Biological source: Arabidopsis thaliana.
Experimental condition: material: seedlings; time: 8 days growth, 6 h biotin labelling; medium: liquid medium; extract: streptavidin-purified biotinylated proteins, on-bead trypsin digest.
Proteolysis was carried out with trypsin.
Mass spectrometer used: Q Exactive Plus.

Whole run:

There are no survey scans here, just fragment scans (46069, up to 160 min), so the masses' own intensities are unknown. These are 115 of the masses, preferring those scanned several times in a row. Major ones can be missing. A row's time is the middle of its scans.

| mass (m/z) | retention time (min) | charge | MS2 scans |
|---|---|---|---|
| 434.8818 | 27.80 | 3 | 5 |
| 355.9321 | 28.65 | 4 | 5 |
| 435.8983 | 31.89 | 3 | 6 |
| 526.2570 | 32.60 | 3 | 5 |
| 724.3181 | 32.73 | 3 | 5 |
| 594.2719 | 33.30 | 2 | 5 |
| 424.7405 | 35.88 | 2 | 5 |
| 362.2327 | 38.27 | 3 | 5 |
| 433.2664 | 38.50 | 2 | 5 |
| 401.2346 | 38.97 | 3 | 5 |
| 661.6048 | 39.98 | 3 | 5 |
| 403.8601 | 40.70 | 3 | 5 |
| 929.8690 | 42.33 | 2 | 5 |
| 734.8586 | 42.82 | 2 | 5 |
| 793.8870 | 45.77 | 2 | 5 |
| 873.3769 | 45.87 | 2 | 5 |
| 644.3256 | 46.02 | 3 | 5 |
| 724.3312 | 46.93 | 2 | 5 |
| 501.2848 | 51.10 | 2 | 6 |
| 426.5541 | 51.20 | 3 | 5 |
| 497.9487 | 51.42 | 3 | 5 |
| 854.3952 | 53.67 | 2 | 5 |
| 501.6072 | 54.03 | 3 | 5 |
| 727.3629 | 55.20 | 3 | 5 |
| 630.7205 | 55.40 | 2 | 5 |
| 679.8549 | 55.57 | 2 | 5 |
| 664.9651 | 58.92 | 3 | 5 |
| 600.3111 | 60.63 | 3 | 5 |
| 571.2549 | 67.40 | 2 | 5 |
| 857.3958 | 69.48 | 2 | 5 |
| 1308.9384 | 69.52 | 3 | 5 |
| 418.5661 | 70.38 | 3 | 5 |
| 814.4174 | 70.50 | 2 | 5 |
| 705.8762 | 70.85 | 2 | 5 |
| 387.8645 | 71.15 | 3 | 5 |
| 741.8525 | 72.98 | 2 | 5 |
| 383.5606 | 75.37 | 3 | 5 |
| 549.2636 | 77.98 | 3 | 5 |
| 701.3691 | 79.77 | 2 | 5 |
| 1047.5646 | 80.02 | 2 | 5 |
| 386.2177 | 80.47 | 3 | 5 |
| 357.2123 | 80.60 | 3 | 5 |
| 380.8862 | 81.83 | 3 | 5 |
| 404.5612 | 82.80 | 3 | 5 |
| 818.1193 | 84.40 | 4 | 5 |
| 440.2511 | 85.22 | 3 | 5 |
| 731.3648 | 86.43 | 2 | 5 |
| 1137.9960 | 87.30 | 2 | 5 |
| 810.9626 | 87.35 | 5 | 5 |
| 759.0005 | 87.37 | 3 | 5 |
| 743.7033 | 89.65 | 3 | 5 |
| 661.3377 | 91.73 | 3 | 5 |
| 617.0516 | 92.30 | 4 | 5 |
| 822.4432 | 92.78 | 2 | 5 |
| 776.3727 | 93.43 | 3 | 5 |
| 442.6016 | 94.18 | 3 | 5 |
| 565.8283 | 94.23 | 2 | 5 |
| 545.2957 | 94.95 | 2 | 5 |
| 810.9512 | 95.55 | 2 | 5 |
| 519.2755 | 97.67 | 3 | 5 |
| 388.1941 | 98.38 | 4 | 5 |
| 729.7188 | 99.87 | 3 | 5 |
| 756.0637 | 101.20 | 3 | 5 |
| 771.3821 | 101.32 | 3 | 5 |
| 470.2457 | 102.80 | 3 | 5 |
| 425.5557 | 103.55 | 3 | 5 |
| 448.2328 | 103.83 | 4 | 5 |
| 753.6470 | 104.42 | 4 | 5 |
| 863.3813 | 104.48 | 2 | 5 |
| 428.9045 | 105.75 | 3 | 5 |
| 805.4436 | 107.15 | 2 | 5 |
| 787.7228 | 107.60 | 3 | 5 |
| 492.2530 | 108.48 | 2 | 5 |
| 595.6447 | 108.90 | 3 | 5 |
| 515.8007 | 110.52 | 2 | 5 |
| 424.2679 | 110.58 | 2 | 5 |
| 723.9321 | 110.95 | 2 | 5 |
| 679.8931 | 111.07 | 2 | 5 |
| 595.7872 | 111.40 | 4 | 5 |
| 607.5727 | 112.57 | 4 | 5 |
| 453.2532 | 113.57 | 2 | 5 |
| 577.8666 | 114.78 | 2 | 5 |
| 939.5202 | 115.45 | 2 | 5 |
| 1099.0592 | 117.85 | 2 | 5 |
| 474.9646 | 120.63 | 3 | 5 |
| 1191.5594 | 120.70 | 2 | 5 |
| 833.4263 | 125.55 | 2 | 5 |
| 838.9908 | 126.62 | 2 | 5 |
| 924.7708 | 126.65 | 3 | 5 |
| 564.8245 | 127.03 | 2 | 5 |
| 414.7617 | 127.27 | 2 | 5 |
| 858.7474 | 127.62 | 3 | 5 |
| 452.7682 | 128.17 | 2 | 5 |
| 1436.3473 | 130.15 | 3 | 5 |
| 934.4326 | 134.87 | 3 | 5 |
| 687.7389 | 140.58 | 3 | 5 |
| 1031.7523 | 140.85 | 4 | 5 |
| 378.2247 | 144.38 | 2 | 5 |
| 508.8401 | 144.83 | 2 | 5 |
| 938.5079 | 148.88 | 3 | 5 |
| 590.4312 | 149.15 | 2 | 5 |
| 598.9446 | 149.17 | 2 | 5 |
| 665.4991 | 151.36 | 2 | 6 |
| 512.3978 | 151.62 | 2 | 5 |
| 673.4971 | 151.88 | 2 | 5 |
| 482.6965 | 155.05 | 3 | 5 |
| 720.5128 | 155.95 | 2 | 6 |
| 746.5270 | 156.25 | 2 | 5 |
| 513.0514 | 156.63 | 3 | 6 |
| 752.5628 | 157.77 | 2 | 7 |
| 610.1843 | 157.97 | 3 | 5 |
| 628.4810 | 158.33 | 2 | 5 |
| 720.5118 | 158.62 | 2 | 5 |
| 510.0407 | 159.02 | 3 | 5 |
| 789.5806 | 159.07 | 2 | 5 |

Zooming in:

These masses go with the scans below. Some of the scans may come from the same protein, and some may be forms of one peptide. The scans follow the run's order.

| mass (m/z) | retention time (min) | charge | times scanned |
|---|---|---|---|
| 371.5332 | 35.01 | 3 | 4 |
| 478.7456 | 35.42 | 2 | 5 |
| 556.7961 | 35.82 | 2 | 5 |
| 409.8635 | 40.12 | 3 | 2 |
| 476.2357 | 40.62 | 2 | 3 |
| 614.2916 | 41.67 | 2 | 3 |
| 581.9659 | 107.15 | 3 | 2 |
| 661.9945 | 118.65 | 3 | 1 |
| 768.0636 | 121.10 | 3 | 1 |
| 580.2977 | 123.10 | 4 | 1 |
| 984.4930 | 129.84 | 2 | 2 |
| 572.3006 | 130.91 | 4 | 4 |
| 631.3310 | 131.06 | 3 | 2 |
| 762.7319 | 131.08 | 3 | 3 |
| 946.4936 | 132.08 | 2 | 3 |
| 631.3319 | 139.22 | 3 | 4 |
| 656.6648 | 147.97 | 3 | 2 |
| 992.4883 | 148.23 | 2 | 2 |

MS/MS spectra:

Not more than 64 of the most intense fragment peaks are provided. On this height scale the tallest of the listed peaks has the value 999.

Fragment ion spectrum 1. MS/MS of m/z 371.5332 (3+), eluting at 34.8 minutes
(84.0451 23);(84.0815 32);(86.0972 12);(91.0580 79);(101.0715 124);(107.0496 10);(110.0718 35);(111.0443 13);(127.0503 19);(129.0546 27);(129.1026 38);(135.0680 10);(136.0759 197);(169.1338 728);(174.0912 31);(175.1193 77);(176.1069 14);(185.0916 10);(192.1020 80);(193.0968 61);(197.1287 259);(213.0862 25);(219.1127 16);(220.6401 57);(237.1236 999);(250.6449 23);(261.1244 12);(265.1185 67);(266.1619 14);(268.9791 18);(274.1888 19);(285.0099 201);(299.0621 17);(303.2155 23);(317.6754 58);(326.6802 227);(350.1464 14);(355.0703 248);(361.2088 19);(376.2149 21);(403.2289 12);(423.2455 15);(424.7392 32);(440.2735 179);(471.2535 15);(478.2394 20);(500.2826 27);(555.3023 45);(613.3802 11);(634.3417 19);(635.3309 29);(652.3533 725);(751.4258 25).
Putative peptide: TYPVPDHKR
Est. probability: 0.99
Protein: Clustered mitochondria protein (FMT, F4J5S1)
Fragment ions: 237.12 a2, 169.13 PV-CO internal, 652.35 y5, 197.13 PV internal, 326.68 y5²⁺, 136.08 imm(Y), 440.27 y3, 175.12 y1, 265.12 b2, 317.68 y5-H2O²⁺, 220.64 y3²⁺, 555.30 y4, 110.07 imm(H), 424.74 y7²⁺, 84.08 imm(K-NH3), 635.33 y5-NH3, 213.09 PD internal, 751.43 y6, 303.22 y2, 376.21 y6²⁺, 478.24 PDHK internal, 634.34 y5-H2O, 423.25 y3-NH3, 350.15 PDH internal, 266.16 HK internal, 261.12 YP internal, 185.09 PD-CO internal

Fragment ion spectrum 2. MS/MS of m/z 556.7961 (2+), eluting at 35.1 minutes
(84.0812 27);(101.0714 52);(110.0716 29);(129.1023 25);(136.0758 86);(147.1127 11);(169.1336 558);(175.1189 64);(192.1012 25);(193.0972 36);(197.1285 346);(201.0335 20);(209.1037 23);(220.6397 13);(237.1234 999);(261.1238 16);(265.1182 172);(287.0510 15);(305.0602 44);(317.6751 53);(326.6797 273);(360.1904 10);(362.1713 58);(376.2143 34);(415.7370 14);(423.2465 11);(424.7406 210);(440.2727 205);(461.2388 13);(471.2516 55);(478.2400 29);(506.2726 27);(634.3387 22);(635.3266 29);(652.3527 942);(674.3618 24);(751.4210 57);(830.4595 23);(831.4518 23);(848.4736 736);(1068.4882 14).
Same neutral mass as scan 1, at another charge and at about the same time. The peaks in common include that scan's b2, y1, y3, y5, y5²⁺, y6, y6²⁺ and y7²⁺.
Putative peptide: TYPVPDHKR
Est. probability: 0.99
Protein: Clustered mitochondria protein (FMT, F4J5S1)
Fragment ions: 237.12 a2, 652.35 y5, 848.47 y7, 169.13 PV-CO internal, 197.13 PV internal, 326.68 y5²⁺, 424.74 y7²⁺, 440.27 y3, 265.12 b2, 136.08 imm(Y), 175.12 y1, 362.17 b3, 751.42 y6, 317.68 y5-H2O²⁺, 376.21 y6²⁺, 478.24 PDHK internal, 635.33 y5-NH3, 110.07 imm(H), 84.08 imm(K-NH3), 506.27 y8²⁺, 674.36 PVPDHK internal, 831.45 y7-NH3, 830.46 y7-H2O, 634.34 y5-H2O, 261.12 YP internal, 415.74 y7-H2O²⁺, 461.24 b4, 423.25 y3-NH3, 360.19 YPV internal

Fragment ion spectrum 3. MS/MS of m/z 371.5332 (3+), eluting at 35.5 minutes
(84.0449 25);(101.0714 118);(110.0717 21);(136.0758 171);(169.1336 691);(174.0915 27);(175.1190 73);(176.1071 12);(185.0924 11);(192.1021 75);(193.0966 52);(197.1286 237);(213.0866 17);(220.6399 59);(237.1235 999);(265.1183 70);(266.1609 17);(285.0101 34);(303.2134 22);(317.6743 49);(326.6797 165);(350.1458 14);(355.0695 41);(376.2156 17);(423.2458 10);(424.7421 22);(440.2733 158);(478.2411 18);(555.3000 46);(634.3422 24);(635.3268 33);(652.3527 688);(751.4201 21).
The same precursor as scan 1. The peaks in common include scan 1's y3, y3²⁺, y4, y5, y5²⁺, y6, y6²⁺ and y7²⁺.
Putative peptide: TYPVPDHKR
Est. probability: 0.99
Protein: Clustered mitochondria protein (FMT, F4J5S1)
Fragment ions: 237.12 a2, 169.13 PV-CO internal, 652.35 y5, 197.13 PV internal, 136.08 imm(Y), 326.68 y5²⁺, 440.27 y3, 175.12 y1, 265.12 b2, 220.64 y3²⁺, 317.67 y5-H2O²⁺, 555.30 y4, 635.33 y5-NH3, 634.34 y5-H2O, 303.21 y2, 424.74 y7²⁺, 110.07 imm(H), 751.42 y6, 478.24 PDHK internal, 376.22 y6²⁺, 213.09 PD internal, 266.16 HK internal, 350.15 PDH internal, 185.09 PD-CO internal, 423.25 y3-NH3

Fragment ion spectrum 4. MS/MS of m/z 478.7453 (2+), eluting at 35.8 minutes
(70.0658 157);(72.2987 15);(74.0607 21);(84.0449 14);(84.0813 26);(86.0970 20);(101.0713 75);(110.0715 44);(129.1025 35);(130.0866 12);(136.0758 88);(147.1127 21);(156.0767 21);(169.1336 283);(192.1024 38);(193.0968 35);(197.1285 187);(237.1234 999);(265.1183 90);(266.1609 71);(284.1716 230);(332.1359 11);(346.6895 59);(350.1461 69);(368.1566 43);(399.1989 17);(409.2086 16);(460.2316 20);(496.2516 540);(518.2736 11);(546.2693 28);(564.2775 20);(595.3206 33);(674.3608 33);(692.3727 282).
Against scan 2, the neutral mass is about 156.10 Da lighter. Recurring here: that scan's b2. Moved by the same mass, divided by the ion's charge: scan 2's y3 to 284.17 (y2 here), y5 to 496.25 (y4 here), y6 to 595.32 (y5 here), y7 to 692.37 (y6 here), y7²⁺ to 346.69 (y6²⁺ here).
Putative peptide: TYPVPDHK
Est. probability: 0.99
Protein: Clustered mitochondria protein (FMT, F4J5S1)
Fragment ions: 237.12 a2, 496.25 y4, 169.13 PV-CO internal, 692.37 y6, 284.17 y2, 197.13 PV internal, 70.07 imm(P), 265.12 b2, 136.08 imm(Y), 266.16 y2-H2O, 350.15 PDH internal, 346.69 y6²⁺, 110.07 imm(H), 129.10 y1-H2O, 674.36 y6-H2O, 595.32 y5, 546.27 PVPDH internal, 84.08 imm(K-NH3), 147.11 y1, 74.06 a1, 399.20 y3, 409.21 PVPD internal, 130.09 y1-NH3

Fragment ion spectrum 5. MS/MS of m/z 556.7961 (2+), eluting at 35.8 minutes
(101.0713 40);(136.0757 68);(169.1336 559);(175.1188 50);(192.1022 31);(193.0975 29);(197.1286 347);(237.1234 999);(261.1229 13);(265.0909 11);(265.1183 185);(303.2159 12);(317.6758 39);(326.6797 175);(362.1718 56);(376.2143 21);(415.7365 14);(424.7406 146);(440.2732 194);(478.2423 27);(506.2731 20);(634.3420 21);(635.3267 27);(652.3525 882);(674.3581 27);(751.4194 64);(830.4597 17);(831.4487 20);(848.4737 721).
Same precursor as scan 2. The peaks in common include that scan's y3, y5, y5²⁺, y6, y6²⁺, y7, y7²⁺ and y8²⁺.
Putative peptide: TYPVPDHKR
Est. probability: 0.99
Protein: Clustered mitochondria protein (FMT, F4J5S1)
Fragment ions: 237.12 a2, 652.35 y5, 848.47 y7, 169.13 PV-CO internal, 197.13 PV internal, 440.27 y3, 265.12 b2, 326.68 y5²⁺, 424.74 y7²⁺, 136.08 imm(Y), 751.42 y6, 362.17 b3, 175.12 y1, 317.68 y5-H2O²⁺, 674.36 PVPDHK internal, 635.33 y5-NH3, 478.24 PDHK internal, 376.21 y6²⁺, 634.34 y5-H2O, 831.45 y7-NH3, 506.27 y8²⁺, 830.46 y7-H2O, 415.74 y7-H2O²⁺, 261.12 YP internal, 303.22 y2

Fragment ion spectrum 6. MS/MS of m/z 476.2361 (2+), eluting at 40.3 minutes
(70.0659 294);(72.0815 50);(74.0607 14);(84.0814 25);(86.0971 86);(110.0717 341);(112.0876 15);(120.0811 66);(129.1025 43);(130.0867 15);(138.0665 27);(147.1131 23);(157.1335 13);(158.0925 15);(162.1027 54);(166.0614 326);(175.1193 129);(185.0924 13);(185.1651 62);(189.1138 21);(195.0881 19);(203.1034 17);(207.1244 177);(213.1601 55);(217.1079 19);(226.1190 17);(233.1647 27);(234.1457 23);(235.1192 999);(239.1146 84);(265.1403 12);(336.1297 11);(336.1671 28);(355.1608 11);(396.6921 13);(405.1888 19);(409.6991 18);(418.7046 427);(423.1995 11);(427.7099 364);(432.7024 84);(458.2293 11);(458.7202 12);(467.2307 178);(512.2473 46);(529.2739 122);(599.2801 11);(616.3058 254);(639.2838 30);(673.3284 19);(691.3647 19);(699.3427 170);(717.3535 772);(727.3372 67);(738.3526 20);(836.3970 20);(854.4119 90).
Putative peptide: PHTSPQER
Est. probability: 0.99
Protein: Clustered mitochondria protein (FMT, F4J5S1)
Fragment ions: 235.12 b2, 717.35 y6, 418.70 y7-H2O²⁺, 427.71 y7²⁺, 110.07 imm(H), 70.07 imm(P), 616.31 y5, 467.23 prec-H2O²⁺, 207.12 a2, 699.34 y6-H2O, 175.12 y1, 529.27 y4, 854.41 y7, 239.11 HT internal, 512.25 y4-NH3, 336.17 b3, 836.40 y7-H2O, 405.19 b4-H2O, 217.11 b2-H2O, 226.12 PQ internal, 158.09 y1-NH3, 112.09 imm(R-NH3), 74.06 imm(T), 185.09 SP internal, 265.14 y4²⁺, 355.16 PQE internal, 423.20 b4, 599.28 y5-NH3

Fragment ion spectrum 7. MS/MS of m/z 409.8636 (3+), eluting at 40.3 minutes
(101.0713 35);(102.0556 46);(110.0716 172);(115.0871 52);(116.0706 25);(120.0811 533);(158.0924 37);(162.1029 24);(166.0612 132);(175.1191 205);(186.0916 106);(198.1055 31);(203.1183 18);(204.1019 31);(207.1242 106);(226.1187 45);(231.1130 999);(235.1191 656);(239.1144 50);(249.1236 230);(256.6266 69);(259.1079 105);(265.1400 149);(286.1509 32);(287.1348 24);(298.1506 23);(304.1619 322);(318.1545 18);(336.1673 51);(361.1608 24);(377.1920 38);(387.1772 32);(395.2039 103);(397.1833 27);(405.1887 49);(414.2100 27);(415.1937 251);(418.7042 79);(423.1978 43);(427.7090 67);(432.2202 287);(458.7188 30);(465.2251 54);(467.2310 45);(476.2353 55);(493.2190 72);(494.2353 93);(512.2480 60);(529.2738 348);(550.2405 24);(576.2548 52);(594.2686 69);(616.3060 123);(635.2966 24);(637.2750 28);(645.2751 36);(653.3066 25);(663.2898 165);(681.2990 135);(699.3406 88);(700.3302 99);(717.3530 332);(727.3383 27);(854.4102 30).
Relative to scan 6, the neutral mass is about 276.11 Da heavier. Shared peaks include scan 6's y1, y4, y4²⁺, y5, y6, y7 and y7²⁺.
Putative peptide: EFPHTSPQER
Est. probability: 0.99
Protein: Clustered mitochondria protein (FMT, F4J5S1)
Fragment ions: 235.12 PH internal, 120.08 imm(F), 529.27 y4, 717.35 y6, 304.16 y2, 432.22 y3, 415.19 y3-NH3, 249.12 a2, 175.12 y1, 110.07 imm(H), 265.14 y4²⁺, 681.30 b6-H2O, 616.31 y5, 207.12 PH-CO internal, 259.11 b2-H2O, 700.33 y6-NH3, 699.34 y6-H2O, 418.70 y7-H2O²⁺, 493.22 b4-H2O, 594.27 b5-H2O, 256.63 y4-NH3²⁺, 427.71 y7²⁺, 512.25 y4-NH3, 476.24 y8²⁺, 336.17 PHT internal, 239.11 HT internal, 102.06 a1, 467.23 y8-H2O²⁺, 226.12 PQ internal, 423.20 PHTS internal, 158.09 y1-NH3, 101.07 imm(Q), 286.15 y2-H2O, 854.41 y7, 414.21 y3-H2O, 287.13 y2-NH3, 318.15 PHT-H2O internal

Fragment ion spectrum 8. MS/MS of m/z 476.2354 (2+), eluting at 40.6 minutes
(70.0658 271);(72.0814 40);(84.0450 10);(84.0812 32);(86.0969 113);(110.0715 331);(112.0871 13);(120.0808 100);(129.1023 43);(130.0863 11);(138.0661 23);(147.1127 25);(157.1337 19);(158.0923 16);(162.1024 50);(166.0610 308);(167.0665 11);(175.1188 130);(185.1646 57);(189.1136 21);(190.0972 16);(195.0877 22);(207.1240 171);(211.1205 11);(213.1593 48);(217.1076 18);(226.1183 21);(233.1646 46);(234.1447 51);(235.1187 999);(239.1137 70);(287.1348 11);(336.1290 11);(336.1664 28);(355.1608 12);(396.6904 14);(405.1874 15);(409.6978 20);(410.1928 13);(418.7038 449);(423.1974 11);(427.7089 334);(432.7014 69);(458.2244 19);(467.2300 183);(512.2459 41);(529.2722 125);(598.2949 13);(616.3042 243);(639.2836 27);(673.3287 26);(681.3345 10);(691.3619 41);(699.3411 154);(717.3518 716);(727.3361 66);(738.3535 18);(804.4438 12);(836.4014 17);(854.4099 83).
The same precursor as scan 6 and at about the same time. Shared peaks include scan 6's b3, b4, y1, y4, y5, y6, y7 and y7²⁺.
Putative peptide: PHTSPQER
Est. probability: 0.99
Protein: Clustered mitochondria protein (FMT, F4J5S1)
Fragment ions: 235.12 b2, 717.35 y6, 418.70 y7-H2O²⁺, 427.71 y7²⁺, 110.07 imm(H), 70.07 imm(P), 616.30 y5, 467.23 prec-H2O²⁺, 207.12 a2, 699.34 y6-H2O, 175.12 y1, 529.27 y4, 854.41 y7, 239.11 HT internal, 512.25 y4-NH3, 336.17 b3, 226.12 PQ internal, 217.11 b2-H2O, 836.40 y7-H2O, 158.09 y1-NH3, 405.19 b4-H2O, 112.09 imm(R-NH3), 598.29 y5-H2O, 355.16 PQE internal, 211.12 HT-CO internal, 423.20 b4, 287.13 y2-NH3, 84.05 imm(E-H2O)

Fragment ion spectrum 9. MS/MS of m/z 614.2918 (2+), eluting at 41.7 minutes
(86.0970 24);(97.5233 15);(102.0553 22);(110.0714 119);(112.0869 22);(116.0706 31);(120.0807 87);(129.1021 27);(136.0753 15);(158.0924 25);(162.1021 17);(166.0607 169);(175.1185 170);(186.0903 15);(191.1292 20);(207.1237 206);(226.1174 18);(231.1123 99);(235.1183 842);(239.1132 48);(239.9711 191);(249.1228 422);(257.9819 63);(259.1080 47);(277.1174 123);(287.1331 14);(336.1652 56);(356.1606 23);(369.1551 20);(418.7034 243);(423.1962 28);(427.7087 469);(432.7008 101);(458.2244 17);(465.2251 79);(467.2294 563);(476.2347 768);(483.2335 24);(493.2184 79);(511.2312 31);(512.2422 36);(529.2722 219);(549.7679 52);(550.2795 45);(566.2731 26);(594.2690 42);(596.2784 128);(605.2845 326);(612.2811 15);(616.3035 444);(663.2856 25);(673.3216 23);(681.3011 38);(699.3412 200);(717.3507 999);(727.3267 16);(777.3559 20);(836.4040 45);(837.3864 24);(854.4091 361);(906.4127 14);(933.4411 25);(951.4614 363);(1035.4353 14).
The same neutral mass as scan 7, at another charge. Recurring here: scan 7's y1, y4, y5, y6, y7, y7²⁺ and y8²⁺.
Putative peptide: EFPHTSPQER
Est. probability: 0.99
Protein: Clustered mitochondria protein (FMT, F4J5S1)
Fragment ions: 717.35 y6, 235.12 PH internal, 476.23 y8²⁺, 467.23 y8-H2O²⁺, 427.71 y7²⁺, 616.30 y5, 249.12 a2, 951.46 y8, 854.41 y7, 605.28 prec-H2O²⁺, 418.70 y7-H2O²⁺, 529.27 y4, 207.12 PH-CO internal, 699.34 y6-H2O, 175.12 y1, 277.12 b2, 110.07 imm(H), 120.08 imm(F), 493.22 b4-H2O, 336.17 PHT internal, 549.77 y9²⁺, 239.11 HT internal, 259.11 b2-H2O, 836.40 y7-H2O, 594.27 b5-H2O, 681.30 b6-H2O, 512.24 y4-NH3, 511.23 b4, 423.20 PHTS internal, 158.09 y1-NH3, 837.39 y7-NH3, 483.23 a4, 356.16 b3-H2O, 112.09 imm(R-NH3), 102.06 a1, 226.12 PQ internal, 612.28 b5, 287.13 y2-NH3, 906.41 b8-H2O

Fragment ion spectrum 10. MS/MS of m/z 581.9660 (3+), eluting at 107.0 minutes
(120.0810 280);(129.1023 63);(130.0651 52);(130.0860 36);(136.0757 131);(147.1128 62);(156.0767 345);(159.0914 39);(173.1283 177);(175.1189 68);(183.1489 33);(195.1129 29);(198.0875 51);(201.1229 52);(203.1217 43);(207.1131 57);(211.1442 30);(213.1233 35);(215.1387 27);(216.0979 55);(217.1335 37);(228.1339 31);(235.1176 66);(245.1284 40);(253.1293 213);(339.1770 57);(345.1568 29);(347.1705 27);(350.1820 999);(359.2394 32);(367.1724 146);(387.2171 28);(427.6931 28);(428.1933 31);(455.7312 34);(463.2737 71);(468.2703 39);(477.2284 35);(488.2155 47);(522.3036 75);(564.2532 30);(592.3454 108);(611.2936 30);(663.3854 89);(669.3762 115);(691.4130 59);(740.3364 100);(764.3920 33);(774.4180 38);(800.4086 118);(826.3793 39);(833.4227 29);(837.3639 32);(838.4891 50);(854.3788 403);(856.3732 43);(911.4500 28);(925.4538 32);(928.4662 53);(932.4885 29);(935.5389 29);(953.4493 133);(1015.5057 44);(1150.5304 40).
Putative peptide: ASAHPFENVQSLLPPH
Est. probability: 0.99
Protein: Clustered mitochondria protein (FMT, F4J5S1)
Fragment ions: 350.18 y3, 854.38 b8, 156.08 y1, 120.08 imm(F), 253.13 y2, 173.13 SL-CO internal, 367.17 b4, 953.45 b9, 740.34 b7, 663.39 y6, 235.12 y2-H2O, 339.18 a4, 216.10 QS internal, 201.12 SL internal, 198.09 QS-H2O internal, 488.22 PFEN internal, 245.13 PF internal, 1150.53 b11-H2O, 826.38 a8, 774.42 y7-NH3, 217.13 PF-CO internal, 477.23 b9²⁺, 183.15 LP-CO internal, 925.45 a9, 228.13 VQ internal, 611.29 b6, 211.14 LP internal, 195.11 PP internal, 387.22 y7-H2O²⁺, 427.69 b8²⁺

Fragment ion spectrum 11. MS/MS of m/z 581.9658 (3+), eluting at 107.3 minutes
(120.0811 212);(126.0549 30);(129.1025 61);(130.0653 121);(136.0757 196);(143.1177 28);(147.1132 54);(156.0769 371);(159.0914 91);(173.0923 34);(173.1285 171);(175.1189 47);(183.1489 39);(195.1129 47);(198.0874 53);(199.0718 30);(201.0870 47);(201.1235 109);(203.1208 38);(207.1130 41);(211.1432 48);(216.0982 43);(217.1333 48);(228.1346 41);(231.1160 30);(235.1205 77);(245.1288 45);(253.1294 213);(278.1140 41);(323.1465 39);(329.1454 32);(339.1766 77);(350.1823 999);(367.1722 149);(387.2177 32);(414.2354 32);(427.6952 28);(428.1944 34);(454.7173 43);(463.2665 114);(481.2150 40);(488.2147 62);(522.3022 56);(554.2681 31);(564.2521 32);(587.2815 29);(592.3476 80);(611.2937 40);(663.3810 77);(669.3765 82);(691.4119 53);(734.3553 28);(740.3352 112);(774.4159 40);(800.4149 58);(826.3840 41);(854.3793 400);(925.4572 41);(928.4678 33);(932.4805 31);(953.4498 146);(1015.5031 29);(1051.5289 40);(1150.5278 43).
The same precursor as scan 10 and at about the same time. Shared peaks include that scan's b7, b8, b8²⁺, b9, y1, y2, y3 and y6.
Putative peptide: ASAHPFENVQSLLPPH
Est. probability: 0.99
Protein: Clustered mitochondria protein (FMT, F4J5S1)
Fragment ions: 350.18 y3, 854.38 b8, 156.08 y1, 253.13 y2, 120.08 imm(F), 173.13 SL-CO internal, 367.17 b4, 953.45 b9, 463.27 y4, 740.34 b7, 201.12 SL internal, 235.12 y2-H2O, 339.18 a4, 663.38 y6, 488.21 PFEN internal, 198.09 QS-H2O internal, 217.13 PF-CO internal, 211.14 LP internal, 195.11 PP internal, 245.13 PF internal, 1150.53 b11-H2O, 216.10 QS internal, 826.38 a8, 925.46 a9, 228.13 VQ internal, 774.42 y7-NH3, 611.29 b6, 183.15 LP-CO internal, 387.22 y7-H2O²⁺, 587.28 PFENV internal, 427.70 b8²⁺

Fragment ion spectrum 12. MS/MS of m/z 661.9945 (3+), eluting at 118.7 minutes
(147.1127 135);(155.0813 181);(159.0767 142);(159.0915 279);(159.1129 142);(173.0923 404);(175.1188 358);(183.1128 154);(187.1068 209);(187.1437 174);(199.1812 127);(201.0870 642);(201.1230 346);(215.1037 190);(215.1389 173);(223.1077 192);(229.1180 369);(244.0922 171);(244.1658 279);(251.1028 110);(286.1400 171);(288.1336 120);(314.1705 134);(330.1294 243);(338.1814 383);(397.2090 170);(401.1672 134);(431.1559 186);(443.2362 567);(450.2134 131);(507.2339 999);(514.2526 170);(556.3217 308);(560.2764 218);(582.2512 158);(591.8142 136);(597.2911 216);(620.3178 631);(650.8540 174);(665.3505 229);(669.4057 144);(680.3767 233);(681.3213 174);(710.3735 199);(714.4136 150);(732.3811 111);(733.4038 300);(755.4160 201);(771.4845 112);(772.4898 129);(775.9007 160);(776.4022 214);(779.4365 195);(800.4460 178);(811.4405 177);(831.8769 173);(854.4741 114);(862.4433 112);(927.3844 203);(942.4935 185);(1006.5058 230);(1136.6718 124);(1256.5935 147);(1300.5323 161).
Putative peptide: AEEALTISYGSELIGM[Oxidation]QR
Est. probability: 0.99
Protein: Clustered mitochondria protein (FMT, F4J5S1)
Fragment ions: 507.23 y4, 201.09 b2, 620.32 y5, 443.24 y4-CH4SO, 173.09 a2, 175.12 y1, 556.32 y5-CH4SO, 733.40 y6, 330.13 b3, 1006.51 y9, 597.29 b6-H2O, 710.37 b7-H2O, 514.25 b5, 1256.59 y11, 669.41 y6-CH4SO, 314.17 EAL internal, 401.17 b4, 450.21 y3, 862.44 y7

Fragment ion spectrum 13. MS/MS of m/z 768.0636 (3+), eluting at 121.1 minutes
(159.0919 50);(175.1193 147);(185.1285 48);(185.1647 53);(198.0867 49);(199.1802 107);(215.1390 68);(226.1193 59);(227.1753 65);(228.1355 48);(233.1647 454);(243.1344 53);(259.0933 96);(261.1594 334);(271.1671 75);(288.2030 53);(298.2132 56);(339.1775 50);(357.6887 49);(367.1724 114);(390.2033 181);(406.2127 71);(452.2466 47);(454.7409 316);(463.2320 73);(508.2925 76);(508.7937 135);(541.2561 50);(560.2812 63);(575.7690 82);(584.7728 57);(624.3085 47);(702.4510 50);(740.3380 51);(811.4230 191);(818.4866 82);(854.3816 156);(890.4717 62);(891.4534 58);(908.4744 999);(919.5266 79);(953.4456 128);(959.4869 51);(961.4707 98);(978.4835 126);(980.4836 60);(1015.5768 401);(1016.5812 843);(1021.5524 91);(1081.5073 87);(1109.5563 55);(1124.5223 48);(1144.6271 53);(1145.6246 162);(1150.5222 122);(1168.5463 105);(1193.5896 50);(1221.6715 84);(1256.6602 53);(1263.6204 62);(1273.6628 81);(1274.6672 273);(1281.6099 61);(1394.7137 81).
Against scan 10, the neutral mass is about 558.29 Da heavier. Shared peaks include scan 10's b4, b7, b8 and b9. Moved by the same mass: scan 10's y2 to 811.42 (y6 here), y3 to 908.47 (y7 here), y6 to 1221.67 (y10 here).
Putative peptide: ASAHPFENVQSLLPPHSW[Oxidation]LR
Est. probability: 0.70
Protein: Clustered mitochondria protein (FMT, F4J5S1), if the peptide is right
Fragment ions: 908.47 y7, 454.74 y7²⁺, 811.42 y6, 854.38 b8, 175.12 y1, 953.45 b9, 1150.52 b11-H2O, 367.17 b4, 199.18 LL-CO internal, 1168.55 b11, 1021.55 y8, 1081.51 b10, 1221.67 y10, 575.77 b11-H2O²⁺, 1394.71 b13, 406.21 y6²⁺, 227.18 LL internal, 560.28 y4-NH3, 890.47 y7-H2O, 1263.62 b12-H2O, 1281.61 b12, 891.45 y7-NH3, 584.77 b11²⁺, 288.20 y2, 740.34 b7, 159.09 imm(W), 339.18 a4, 541.26 b10²⁺, 357.69 y5²⁺, 228.14 VQ internal

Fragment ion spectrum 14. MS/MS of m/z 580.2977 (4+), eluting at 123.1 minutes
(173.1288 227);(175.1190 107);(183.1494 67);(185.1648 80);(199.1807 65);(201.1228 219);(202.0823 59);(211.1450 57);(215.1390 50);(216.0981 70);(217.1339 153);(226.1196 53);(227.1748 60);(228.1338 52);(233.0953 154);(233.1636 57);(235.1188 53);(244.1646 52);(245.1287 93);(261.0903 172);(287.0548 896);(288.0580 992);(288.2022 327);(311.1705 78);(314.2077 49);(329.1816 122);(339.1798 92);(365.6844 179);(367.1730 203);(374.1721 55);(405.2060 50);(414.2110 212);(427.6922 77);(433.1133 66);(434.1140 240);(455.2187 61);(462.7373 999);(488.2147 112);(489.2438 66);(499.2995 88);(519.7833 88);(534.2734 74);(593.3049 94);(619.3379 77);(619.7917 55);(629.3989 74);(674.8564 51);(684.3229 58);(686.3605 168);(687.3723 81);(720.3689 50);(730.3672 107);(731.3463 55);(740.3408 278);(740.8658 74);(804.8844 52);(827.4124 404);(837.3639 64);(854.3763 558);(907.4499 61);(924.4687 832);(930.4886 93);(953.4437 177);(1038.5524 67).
Against scan 10, the neutral mass is about 574.29 Da heavier. Recurring here: scan 10's b4, b7, b8, b8²⁺ and b9. Moved by the same mass: scan 10's y1 to 730.37 (y5 here), y2 to 827.41 (y6 here), y3 to 924.47 (y7 here).
Putative peptide: ASAHPFENVQSLLPPHSW[Dioxidation]LR
Est. probability: 0.90
Protein: Clustered mitochondria protein (FMT, F4J5S1)
Fragment ions: 462.74 y7²⁺, 924.47 y7, 854.38 b8, 827.41 y6, 288.20 y2, 740.34 b7, 173.13 SL-CO internal, 201.12 SL internal, 414.21 y6²⁺, 367.17 b4, 365.68 y5²⁺, 953.44 b9, 329.18 QSL internal, 488.21 PFEN internal, 175.12 y1, 730.37 y5, 593.30 y4, 245.13 y3-NH3²⁺, 339.18 a4, 311.17 QSL-H2O internal, 619.34 y10²⁺, 427.69 b8²⁺, 216.10 QS internal, 183.15 LP-CO internal, 489.24 y3-NH3, 199.18 LL-CO internal, 907.45 y7-NH3, 227.17 LL internal, 211.15 LP internal, 374.17 PFE internal, 235.12 HP internal, 228.13 VQ internal, 674.86 y11-NH3²⁺, 405.21 y6-H2O²⁺, 314.21 SLL internal

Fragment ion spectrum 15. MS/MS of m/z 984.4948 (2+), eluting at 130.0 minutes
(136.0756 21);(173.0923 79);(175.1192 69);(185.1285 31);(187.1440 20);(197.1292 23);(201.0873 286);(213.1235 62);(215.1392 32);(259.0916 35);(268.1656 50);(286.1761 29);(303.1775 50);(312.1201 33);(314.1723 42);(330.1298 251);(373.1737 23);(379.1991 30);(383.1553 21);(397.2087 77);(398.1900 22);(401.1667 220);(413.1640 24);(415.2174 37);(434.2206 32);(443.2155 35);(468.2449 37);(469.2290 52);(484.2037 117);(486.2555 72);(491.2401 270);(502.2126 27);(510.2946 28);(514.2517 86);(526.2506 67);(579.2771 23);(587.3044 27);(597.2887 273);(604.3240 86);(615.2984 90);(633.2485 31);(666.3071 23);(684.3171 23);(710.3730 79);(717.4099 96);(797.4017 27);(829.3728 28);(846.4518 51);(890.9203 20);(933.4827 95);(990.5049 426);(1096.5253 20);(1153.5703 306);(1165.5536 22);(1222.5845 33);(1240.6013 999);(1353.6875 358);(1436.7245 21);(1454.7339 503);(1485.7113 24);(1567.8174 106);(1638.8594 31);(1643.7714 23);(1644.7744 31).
Relative to scan 12, this peptide measures about 15.99 Da lighter. Recurring here: that scan's b2, b3, b4, b5 and y1. Shifted by that mass: that scan's y3 to 434.22, y4 to 491.24, y5 to 604.32, y6 to 717.41, y7 to 846.45.
Putative peptide: AEEALTISYGSELIGMQR
Est. probability: 0.99
Protein: Clustered mitochondria protein (FMT, F4J5S1)
Fragment ions: 1240.60 y11, 1454.73 y13, 990.50 y9, 1353.69 y12, 1153.57 y10, 201.09 b2, 597.29 b6-H2O, 491.24 y4, 330.13 b3, 401.17 b4, 1567.82 y14, 717.41 y6, 933.48 y8, 615.30 b6, 604.32 y5, 514.25 b5, 173.09 a2, 710.37 b7-H2O, 486.26 a5, 175.12 y1, 846.45 y7, 303.18 y2, 268.17 ALT-H2O internal, 314.17 EAL internal, 415.22 EALT internal, 443.22 EEAL internal, 259.09 EE internal, 1222.58 y11-H2O, 312.12 b3-H2O, 434.22 y3, 215.14 LT internal, 185.13 AL internal, 1638.86 y15, 286.18 ALT internal, 587.30 a6, 797.40 b8-H2O, 373.17 a4, 197.13 LT-H2O internal, 1436.72 y13-H2O, 383.16 b4-H2O, 136.08 imm(Y), 187.14 LT-CO internal

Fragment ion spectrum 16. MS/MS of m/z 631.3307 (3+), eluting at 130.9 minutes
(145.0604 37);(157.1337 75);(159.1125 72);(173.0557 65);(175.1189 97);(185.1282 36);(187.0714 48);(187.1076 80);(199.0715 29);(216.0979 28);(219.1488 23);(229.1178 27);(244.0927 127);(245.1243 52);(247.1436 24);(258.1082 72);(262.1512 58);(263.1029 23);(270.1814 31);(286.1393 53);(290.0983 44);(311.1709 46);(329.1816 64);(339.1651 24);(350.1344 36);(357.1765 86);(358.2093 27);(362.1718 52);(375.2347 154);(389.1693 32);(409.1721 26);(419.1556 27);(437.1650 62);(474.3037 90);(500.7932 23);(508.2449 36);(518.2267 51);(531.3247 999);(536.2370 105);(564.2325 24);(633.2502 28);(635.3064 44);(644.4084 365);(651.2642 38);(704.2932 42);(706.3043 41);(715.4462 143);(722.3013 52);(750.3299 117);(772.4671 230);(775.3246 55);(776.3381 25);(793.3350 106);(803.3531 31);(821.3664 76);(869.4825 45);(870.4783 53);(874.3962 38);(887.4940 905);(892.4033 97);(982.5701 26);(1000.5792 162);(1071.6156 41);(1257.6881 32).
Putative peptide: VSSDFVDAALN[Deamidated]GAIGVISR
Est. probability: 0.99
Protein: Clustered mitochondria protein (FMT, F4J5S1)
Fragment ions: 531.32 y5, 887.49 y9, 644.41 y6, 772.47 y8, 1000.58 y10, 375.23 y3, 715.45 y7, 244.09 N[Deamidated]GA internal, 750.33 b7, 536.24 b5, 175.12 y1, 892.40 b9, 474.30 y4, 357.18 VDAA internal, 187.11 b2, 821.37 b8, 157.13 AL-CO internal, 159.11 a2, 258.11 DAA internal, 173.06 N[Deamidated]G internal, 437.17 SSDF internal, 262.15 y2, 286.14 VDA internal, 362.17 DFV internal, 245.12 y2-NH3, 518.23 b5-H2O, 187.07 DA internal, 869.48 y9-H2O, 635.31 b6, 290.10 SSD internal, 1071.62 y11, 874.40 b9-H2O, 145.06 N[Deamidated]G-CO internal, 185.13 AL internal, 350.13 SDF internal, 1257.69 y13, 389.17 b4, 803.35 b8-H2O, 270.18 IGV internal, 358.21 y3-NH3, 229.12 LN[Deamidated] internal, 982.57 y10-H2O, 247.14 FV internal, 263.10 DF internal, 500.79 y10²⁺, 219.15 FV-CO internal

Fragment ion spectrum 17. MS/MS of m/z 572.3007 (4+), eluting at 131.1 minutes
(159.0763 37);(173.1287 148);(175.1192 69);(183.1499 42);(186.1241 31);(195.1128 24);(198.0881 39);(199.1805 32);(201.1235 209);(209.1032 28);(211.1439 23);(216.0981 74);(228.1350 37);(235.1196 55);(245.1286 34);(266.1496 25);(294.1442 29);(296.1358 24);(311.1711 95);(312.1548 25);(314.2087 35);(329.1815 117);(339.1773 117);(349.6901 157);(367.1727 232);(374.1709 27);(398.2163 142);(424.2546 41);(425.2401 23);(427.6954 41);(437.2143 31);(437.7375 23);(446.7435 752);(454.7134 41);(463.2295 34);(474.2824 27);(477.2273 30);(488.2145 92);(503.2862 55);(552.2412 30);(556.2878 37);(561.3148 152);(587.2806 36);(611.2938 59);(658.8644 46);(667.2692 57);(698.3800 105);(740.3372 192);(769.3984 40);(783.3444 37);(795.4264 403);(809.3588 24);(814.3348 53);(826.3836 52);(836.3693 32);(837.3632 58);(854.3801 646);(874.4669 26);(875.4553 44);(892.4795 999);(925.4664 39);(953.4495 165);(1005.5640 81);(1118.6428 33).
Against scan 14, this peptide measures about 31.99 Da lighter. The peaks in common include scan 14's b4, b7, b8, b8²⁺, b9 and y1. Moved by the same mass, divided by the ion's charge: that scan's y4 to 561.31, y5 to 698.38, y5²⁺ to 349.69, y6 to 795.43, y6²⁺ to 398.22.
Putative peptide: ASAHPFENVQSLLPPHSWLR
Est. probability: 0.99
Protein: Clustered mitochondria protein (FMT, F4J5S1)
Fragment ions: 892.48 y7, 446.74 y7²⁺, 854.38 b8, 795.43 y6, 367.17 b4, 201.12 SL internal, 740.34 b7, 953.45 b9, 349.69 y5²⁺, 561.31 y4, 173.13 SL-CO internal, 398.22 y6²⁺, 339.18 a4, 329.18 QSL internal, 698.38 y5, 311.17 QSL-H2O internal, 488.21 PFEN internal, 1005.56 y8, 216.10 QS internal, 175.12 y1, 611.29 b6, 503.29 y8²⁺, 235.12 HP internal, 826.38 a8, 658.86 y11-NH3²⁺, 875.46 y7-NH3, 183.15 LP-CO internal, 427.70 b8²⁺, 198.09 QS-H2O internal, 228.14 VQ internal, 159.08 b2, 587.28 PFENV internal, 314.21 SLL internal, 245.13 PF internal, 1118.64 y9, 836.37 b8-H2O, 477.23 b9²⁺, 209.10 AH internal, 374.17 PFE internal, 474.28 y3, 874.47 y7-H2O, 296.14 SAH internal, 195.11 PP internal, 437.74 y7-H2O²⁺, 211.14 LP internal

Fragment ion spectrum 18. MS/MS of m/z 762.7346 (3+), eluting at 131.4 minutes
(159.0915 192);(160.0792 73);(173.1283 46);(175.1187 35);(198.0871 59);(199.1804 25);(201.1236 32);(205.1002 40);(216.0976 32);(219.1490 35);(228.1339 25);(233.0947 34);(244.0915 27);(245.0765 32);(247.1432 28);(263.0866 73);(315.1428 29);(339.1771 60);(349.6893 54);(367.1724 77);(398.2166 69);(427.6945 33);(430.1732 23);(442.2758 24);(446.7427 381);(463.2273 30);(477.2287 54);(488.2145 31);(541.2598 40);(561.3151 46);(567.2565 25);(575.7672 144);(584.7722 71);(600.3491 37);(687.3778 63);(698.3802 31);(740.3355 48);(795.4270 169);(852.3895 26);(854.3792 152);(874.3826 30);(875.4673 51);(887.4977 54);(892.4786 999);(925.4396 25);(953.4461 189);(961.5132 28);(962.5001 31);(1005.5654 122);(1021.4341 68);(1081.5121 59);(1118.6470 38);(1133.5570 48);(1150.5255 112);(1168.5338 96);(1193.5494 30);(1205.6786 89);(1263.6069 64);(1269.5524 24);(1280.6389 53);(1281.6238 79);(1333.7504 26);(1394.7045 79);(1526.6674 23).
Same neutral mass as scan 17, at another charge and at about the same time. The peaks in common include scan 17's y5, y5²⁺, y6, y6²⁺, y7, y7²⁺, y8 and y9.
Putative peptide: ASAHPFENVQSLLPPHSWLR
Est. probability: 0.99
Protein: Clustered mitochondria protein (FMT, F4J5S1)
Fragment ions: 892.48 y7, 446.74 y7²⁺, 159.09 imm(W), 953.45 b9, 795.43 y6, 854.38 b8, 575.77 b11-H2O²⁺, 1005.57 y8, 1150.53 b11-H2O, 1168.53 b11, 1205.68 y10, 1394.70 b13, 1281.62 b12, 367.17 b4, 584.77 b11²⁺, 398.22 y6²⁺, 1263.61 b12-H2O, 339.18 a4, 198.09 QS-H2O internal, 1081.51 b10, 477.23 b9²⁺, 349.69 y5²⁺, 740.34 b7, 561.32 y4, 173.13 SL-CO internal, 541.26 b10²⁺, 1118.65 y9, 175.12 y1, 427.69 b8²⁺, 201.12 SL internal, 216.10 QS internal, 488.21 PFEN internal, 698.38 y5, 244.09 EN internal, 228.13 VQ internal

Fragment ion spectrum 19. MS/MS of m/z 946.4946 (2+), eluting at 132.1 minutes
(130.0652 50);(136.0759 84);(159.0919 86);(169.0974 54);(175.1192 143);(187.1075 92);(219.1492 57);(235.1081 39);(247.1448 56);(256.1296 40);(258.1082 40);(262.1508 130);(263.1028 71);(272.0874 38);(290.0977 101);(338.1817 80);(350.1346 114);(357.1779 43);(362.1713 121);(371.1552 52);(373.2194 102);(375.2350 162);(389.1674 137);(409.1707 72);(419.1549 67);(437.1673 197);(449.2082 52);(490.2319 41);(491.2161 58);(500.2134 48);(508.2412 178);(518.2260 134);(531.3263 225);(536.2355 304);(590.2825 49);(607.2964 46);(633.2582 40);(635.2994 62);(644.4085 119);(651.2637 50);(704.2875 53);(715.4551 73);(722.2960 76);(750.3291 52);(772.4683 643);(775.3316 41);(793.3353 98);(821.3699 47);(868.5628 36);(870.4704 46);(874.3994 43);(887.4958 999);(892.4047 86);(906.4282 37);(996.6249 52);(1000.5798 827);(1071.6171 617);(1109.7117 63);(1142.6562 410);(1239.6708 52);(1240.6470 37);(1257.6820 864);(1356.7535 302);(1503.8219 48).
Same neutral mass as scan 16, in a different charge state. The peaks in common include scan 16's y3, y5, y6, y8, y9, y10, y11 and y13.
Putative peptide: VSSDFVDAALN[Deamidated]GAIGVISR
Est. probability: 0.99
Protein: Clustered mitochondria protein (FMT, F4J5S1)
Fragment ions: 887.50 y9, 1257.68 y13, 1000.58 y10, 772.47 y8, 1071.62 y11, 1142.66 y12, 536.24 b5, 1356.75 y14, 531.33 y5, 437.17 SSDF internal, 508.24 a5, 375.24 y3, 175.12 y1, 389.17 b4, 518.23 b5-H2O, 262.15 y2, 362.17 DFV internal, 644.41 y6, 350.13 SDF internal, 290.10 SSD internal, 187.11 b2, 892.40 b9, 263.10 DF internal, 635.30 b6, 219.15 FV-CO internal, 247.14 FV internal, 169.10 b2-H2O, 750.33 b7, 371.16 b4-H2O, 1239.67 y13-H2O, 1503.82 y15, 821.37 b8, 870.47 y9-NH3, 874.40 b9-H2O, 357.18 VDAA internal, 256.13 b3-H2O, 258.11 DAA internal, 235.11 DF-CO internal, 272.09 SSD-H2O internal, 1240.65 y13-NH3

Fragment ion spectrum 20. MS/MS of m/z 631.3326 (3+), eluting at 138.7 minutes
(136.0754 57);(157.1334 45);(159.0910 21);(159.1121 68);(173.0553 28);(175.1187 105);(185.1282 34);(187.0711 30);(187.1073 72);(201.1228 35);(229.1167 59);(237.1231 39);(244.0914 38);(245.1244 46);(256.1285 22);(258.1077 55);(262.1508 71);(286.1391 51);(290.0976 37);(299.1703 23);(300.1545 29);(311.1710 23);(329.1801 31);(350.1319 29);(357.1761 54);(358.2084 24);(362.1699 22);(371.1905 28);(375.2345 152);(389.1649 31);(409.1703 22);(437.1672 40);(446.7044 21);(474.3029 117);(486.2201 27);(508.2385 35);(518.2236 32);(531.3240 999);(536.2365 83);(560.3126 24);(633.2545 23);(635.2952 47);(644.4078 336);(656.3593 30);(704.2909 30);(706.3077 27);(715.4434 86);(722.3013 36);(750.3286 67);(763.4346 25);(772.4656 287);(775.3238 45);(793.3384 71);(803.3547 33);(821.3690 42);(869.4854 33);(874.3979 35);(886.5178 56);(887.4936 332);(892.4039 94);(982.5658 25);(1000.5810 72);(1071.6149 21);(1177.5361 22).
Same neutral mass as scan 19, at another charge, but 7 min later. Shared peaks include that scan's y2, y3, y5, y6, y8, y9, y10 and y11.
Putative peptide: VSSDFVDAALN[Deamidated]GAIGVISR
Est. probability: 0.99
Protein: Clustered mitochondria protein (FMT, F4J5S1)
Fragment ions: 531.32 y5, 644.41 y6, 887.49 y9, 772.47 y8, 375.23 y3, 474.30 y4, 175.12 y1, 892.40 b9, 715.44 y7, 536.24 b5, 1000.58 y10, 187.11 b2, 262.15 y2, 159.11 a2, 750.33 b7, 229.12 LN[Deamidated] internal, 258.11 DAA internal, 357.18 VDAA internal, 286.14 VDA internal, 245.12 y2-NH3, 157.13 AL-CO internal, 821.37 b8, 437.17 SSDF internal, 244.09 N[Deamidated]GA internal, 290.10 SSD internal, 874.40 b9-H2O, 508.24 a5, 201.12 IS internal, 185.13 AL internal, 803.35 b8-H2O, 869.49 y9-H2O, 518.22 b5-H2O, 389.16 b4, 187.07 DA internal, 350.13 SDF internal, 300.15 ALN[Deamidated] internal, 173.06 N[Deamidated]G internal, 371.19 DAAL internal, 982.57 y10-H2O, 358.21 y3-NH3, 299.17 GAIG internal, 362.17 DFV internal, 256.13 b3-H2O, 1177.54 b12, 1071.61 y11

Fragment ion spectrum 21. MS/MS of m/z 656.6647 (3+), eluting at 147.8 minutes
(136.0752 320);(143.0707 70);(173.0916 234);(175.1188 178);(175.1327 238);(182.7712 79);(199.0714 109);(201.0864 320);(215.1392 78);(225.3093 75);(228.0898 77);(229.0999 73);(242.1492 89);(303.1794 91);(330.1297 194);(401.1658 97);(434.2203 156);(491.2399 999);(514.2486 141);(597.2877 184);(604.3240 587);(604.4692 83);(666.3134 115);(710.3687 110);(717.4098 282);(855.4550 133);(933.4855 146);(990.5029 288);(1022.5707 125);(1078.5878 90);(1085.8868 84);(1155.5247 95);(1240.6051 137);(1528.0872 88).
The same neutral mass as scan 15, in a different charge state, but 18 min later. Recurring here: that scan's y2, y3, y4, y5, y6, y8, y9 and y11.
Putative peptide: AEEALTISYGSELIGMQR
Est. probability: 0.99
Protein: Clustered mitochondria protein (FMT, F4J5S1)
Fragment ions: 491.24 y4, 604.32 y5, 201.09 b2, 136.08 imm(Y), 990.50 y9, 717.41 y6, 173.09 a2, 330.13 b3, 597.29 b6-H2O, 175.12 y1, 434.22 y3, 933.49 y8, 514.25 b5, 1240.61 y11, 710.37 b7-H2O, 401.17 b4, 303.18 y2, 215.14 LT internal

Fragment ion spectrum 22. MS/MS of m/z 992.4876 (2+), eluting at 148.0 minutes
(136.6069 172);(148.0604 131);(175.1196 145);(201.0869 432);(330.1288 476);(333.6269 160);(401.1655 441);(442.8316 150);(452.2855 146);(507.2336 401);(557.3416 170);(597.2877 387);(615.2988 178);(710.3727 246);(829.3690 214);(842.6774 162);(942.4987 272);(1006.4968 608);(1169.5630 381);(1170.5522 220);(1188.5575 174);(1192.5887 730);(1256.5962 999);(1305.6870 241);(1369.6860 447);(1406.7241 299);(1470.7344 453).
Same neutral mass as scan 12, in a different charge state, but 29 min later. Shared peaks include scan 12's b2, b3, b4, y1, y4, y9 and y11.
Putative peptide: AEEALTISYGSELIGM[Oxidation]QR
Est. probability: 0.99
Protein: Clustered mitochondria protein (FMT, F4J5S1)
Fragment ions: 1256.60 y11, 1192.59 y11-CH4SO, 1006.50 y9, 330.13 b3, 1470.73 y13, 1369.69 y12, 401.17 b4, 201.09 b2, 507.23 y4, 597.29 b6-H2O, 1169.56 y10, 1406.72 y13-CH4SO, 942.50 y9-CH4SO, 710.37 b7-H2O, 1305.69 y12-CH4SO, 615.30 b6, 175.12 y1

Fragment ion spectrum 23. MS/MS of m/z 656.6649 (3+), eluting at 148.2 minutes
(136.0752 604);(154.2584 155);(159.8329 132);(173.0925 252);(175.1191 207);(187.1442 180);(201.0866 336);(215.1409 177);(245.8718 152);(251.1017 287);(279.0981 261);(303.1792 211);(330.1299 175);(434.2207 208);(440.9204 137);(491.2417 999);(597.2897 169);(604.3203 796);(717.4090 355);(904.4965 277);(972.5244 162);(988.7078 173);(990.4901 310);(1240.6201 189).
Same precursor as scan 21 and at about the same time. Recurring here: scan 21's y1, y2, y3, y4, y5, y6, y9 and y11.
Putative peptide: AEEALTISYGSELIGMQR
Est. probability: 0.99
Protein: Clustered mitochondria protein (FMT, F4J5S1)
Fragment ions: 491.24 y4, 604.32 y5, 136.08 imm(Y), 717.41 y6, 201.09 b2, 990.49 y9, 251.10 SY internal, 173.09 a2, 303.18 y2, 434.22 y3, 175.12 y1, 1240.62 y11, 187.14 LT-CO internal, 215.14 LT internal, 330.13 b3, 597.29 b6-H2O

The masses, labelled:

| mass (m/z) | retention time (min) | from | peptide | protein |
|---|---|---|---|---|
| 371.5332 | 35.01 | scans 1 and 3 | TYPVPDHKR | FMT |
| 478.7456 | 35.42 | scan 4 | TYPVPDHK | FMT |
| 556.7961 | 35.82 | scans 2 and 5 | TYPVPDHKR | FMT |
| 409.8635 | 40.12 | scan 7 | EFPHTSPQER | FMT |
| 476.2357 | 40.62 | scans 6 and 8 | PHTSPQER | FMT |
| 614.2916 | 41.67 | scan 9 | EFPHTSPQER | FMT |
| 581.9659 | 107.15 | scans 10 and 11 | ASAHPFENVQSLLPPH | FMT |
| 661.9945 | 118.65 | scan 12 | AEEALTISYGSELIGM[Oxidation]QR | FMT |
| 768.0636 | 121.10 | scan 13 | ASAHPFENVQSLLPPHSW[Oxidation]LR (uncertain) | FMT, if the peptide is right |
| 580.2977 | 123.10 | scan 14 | ASAHPFENVQSLLPPHSW[Dioxidation]LR | FMT |
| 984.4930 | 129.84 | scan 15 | AEEALTISYGSELIGMQR | FMT |
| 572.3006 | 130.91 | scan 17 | ASAHPFENVQSLLPPHSWLR | FMT |
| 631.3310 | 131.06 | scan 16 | VSSDFVDAALN[Deamidated]GAIGVISR | FMT |
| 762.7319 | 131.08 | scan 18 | ASAHPFENVQSLLPPHSWLR | FMT |
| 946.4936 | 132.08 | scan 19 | VSSDFVDAALN[Deamidated]GAIGVISR | FMT |
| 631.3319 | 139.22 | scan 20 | VSSDFVDAALN[Deamidated]GAIGVISR | FMT |
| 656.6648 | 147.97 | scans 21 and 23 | AEEALTISYGSELIGMQR | FMT |
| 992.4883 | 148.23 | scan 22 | AEEALTISYGSELIGM[Oxidation]QR | FMT |

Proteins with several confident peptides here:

- Scans 1, 2, 3, 4, 5, 6, 7, 8, 9, 10, 11, 12, 14, 15, 16, 17, 18, 19, 20, 21, 22 and 23: 8 peptides of Clustered mitochondria protein (FMT, F4J5S1). These scans cover residues 360-388, 393-410, 421-430 and 440-458 of its 1407 residues. Scan 13 may belong here too.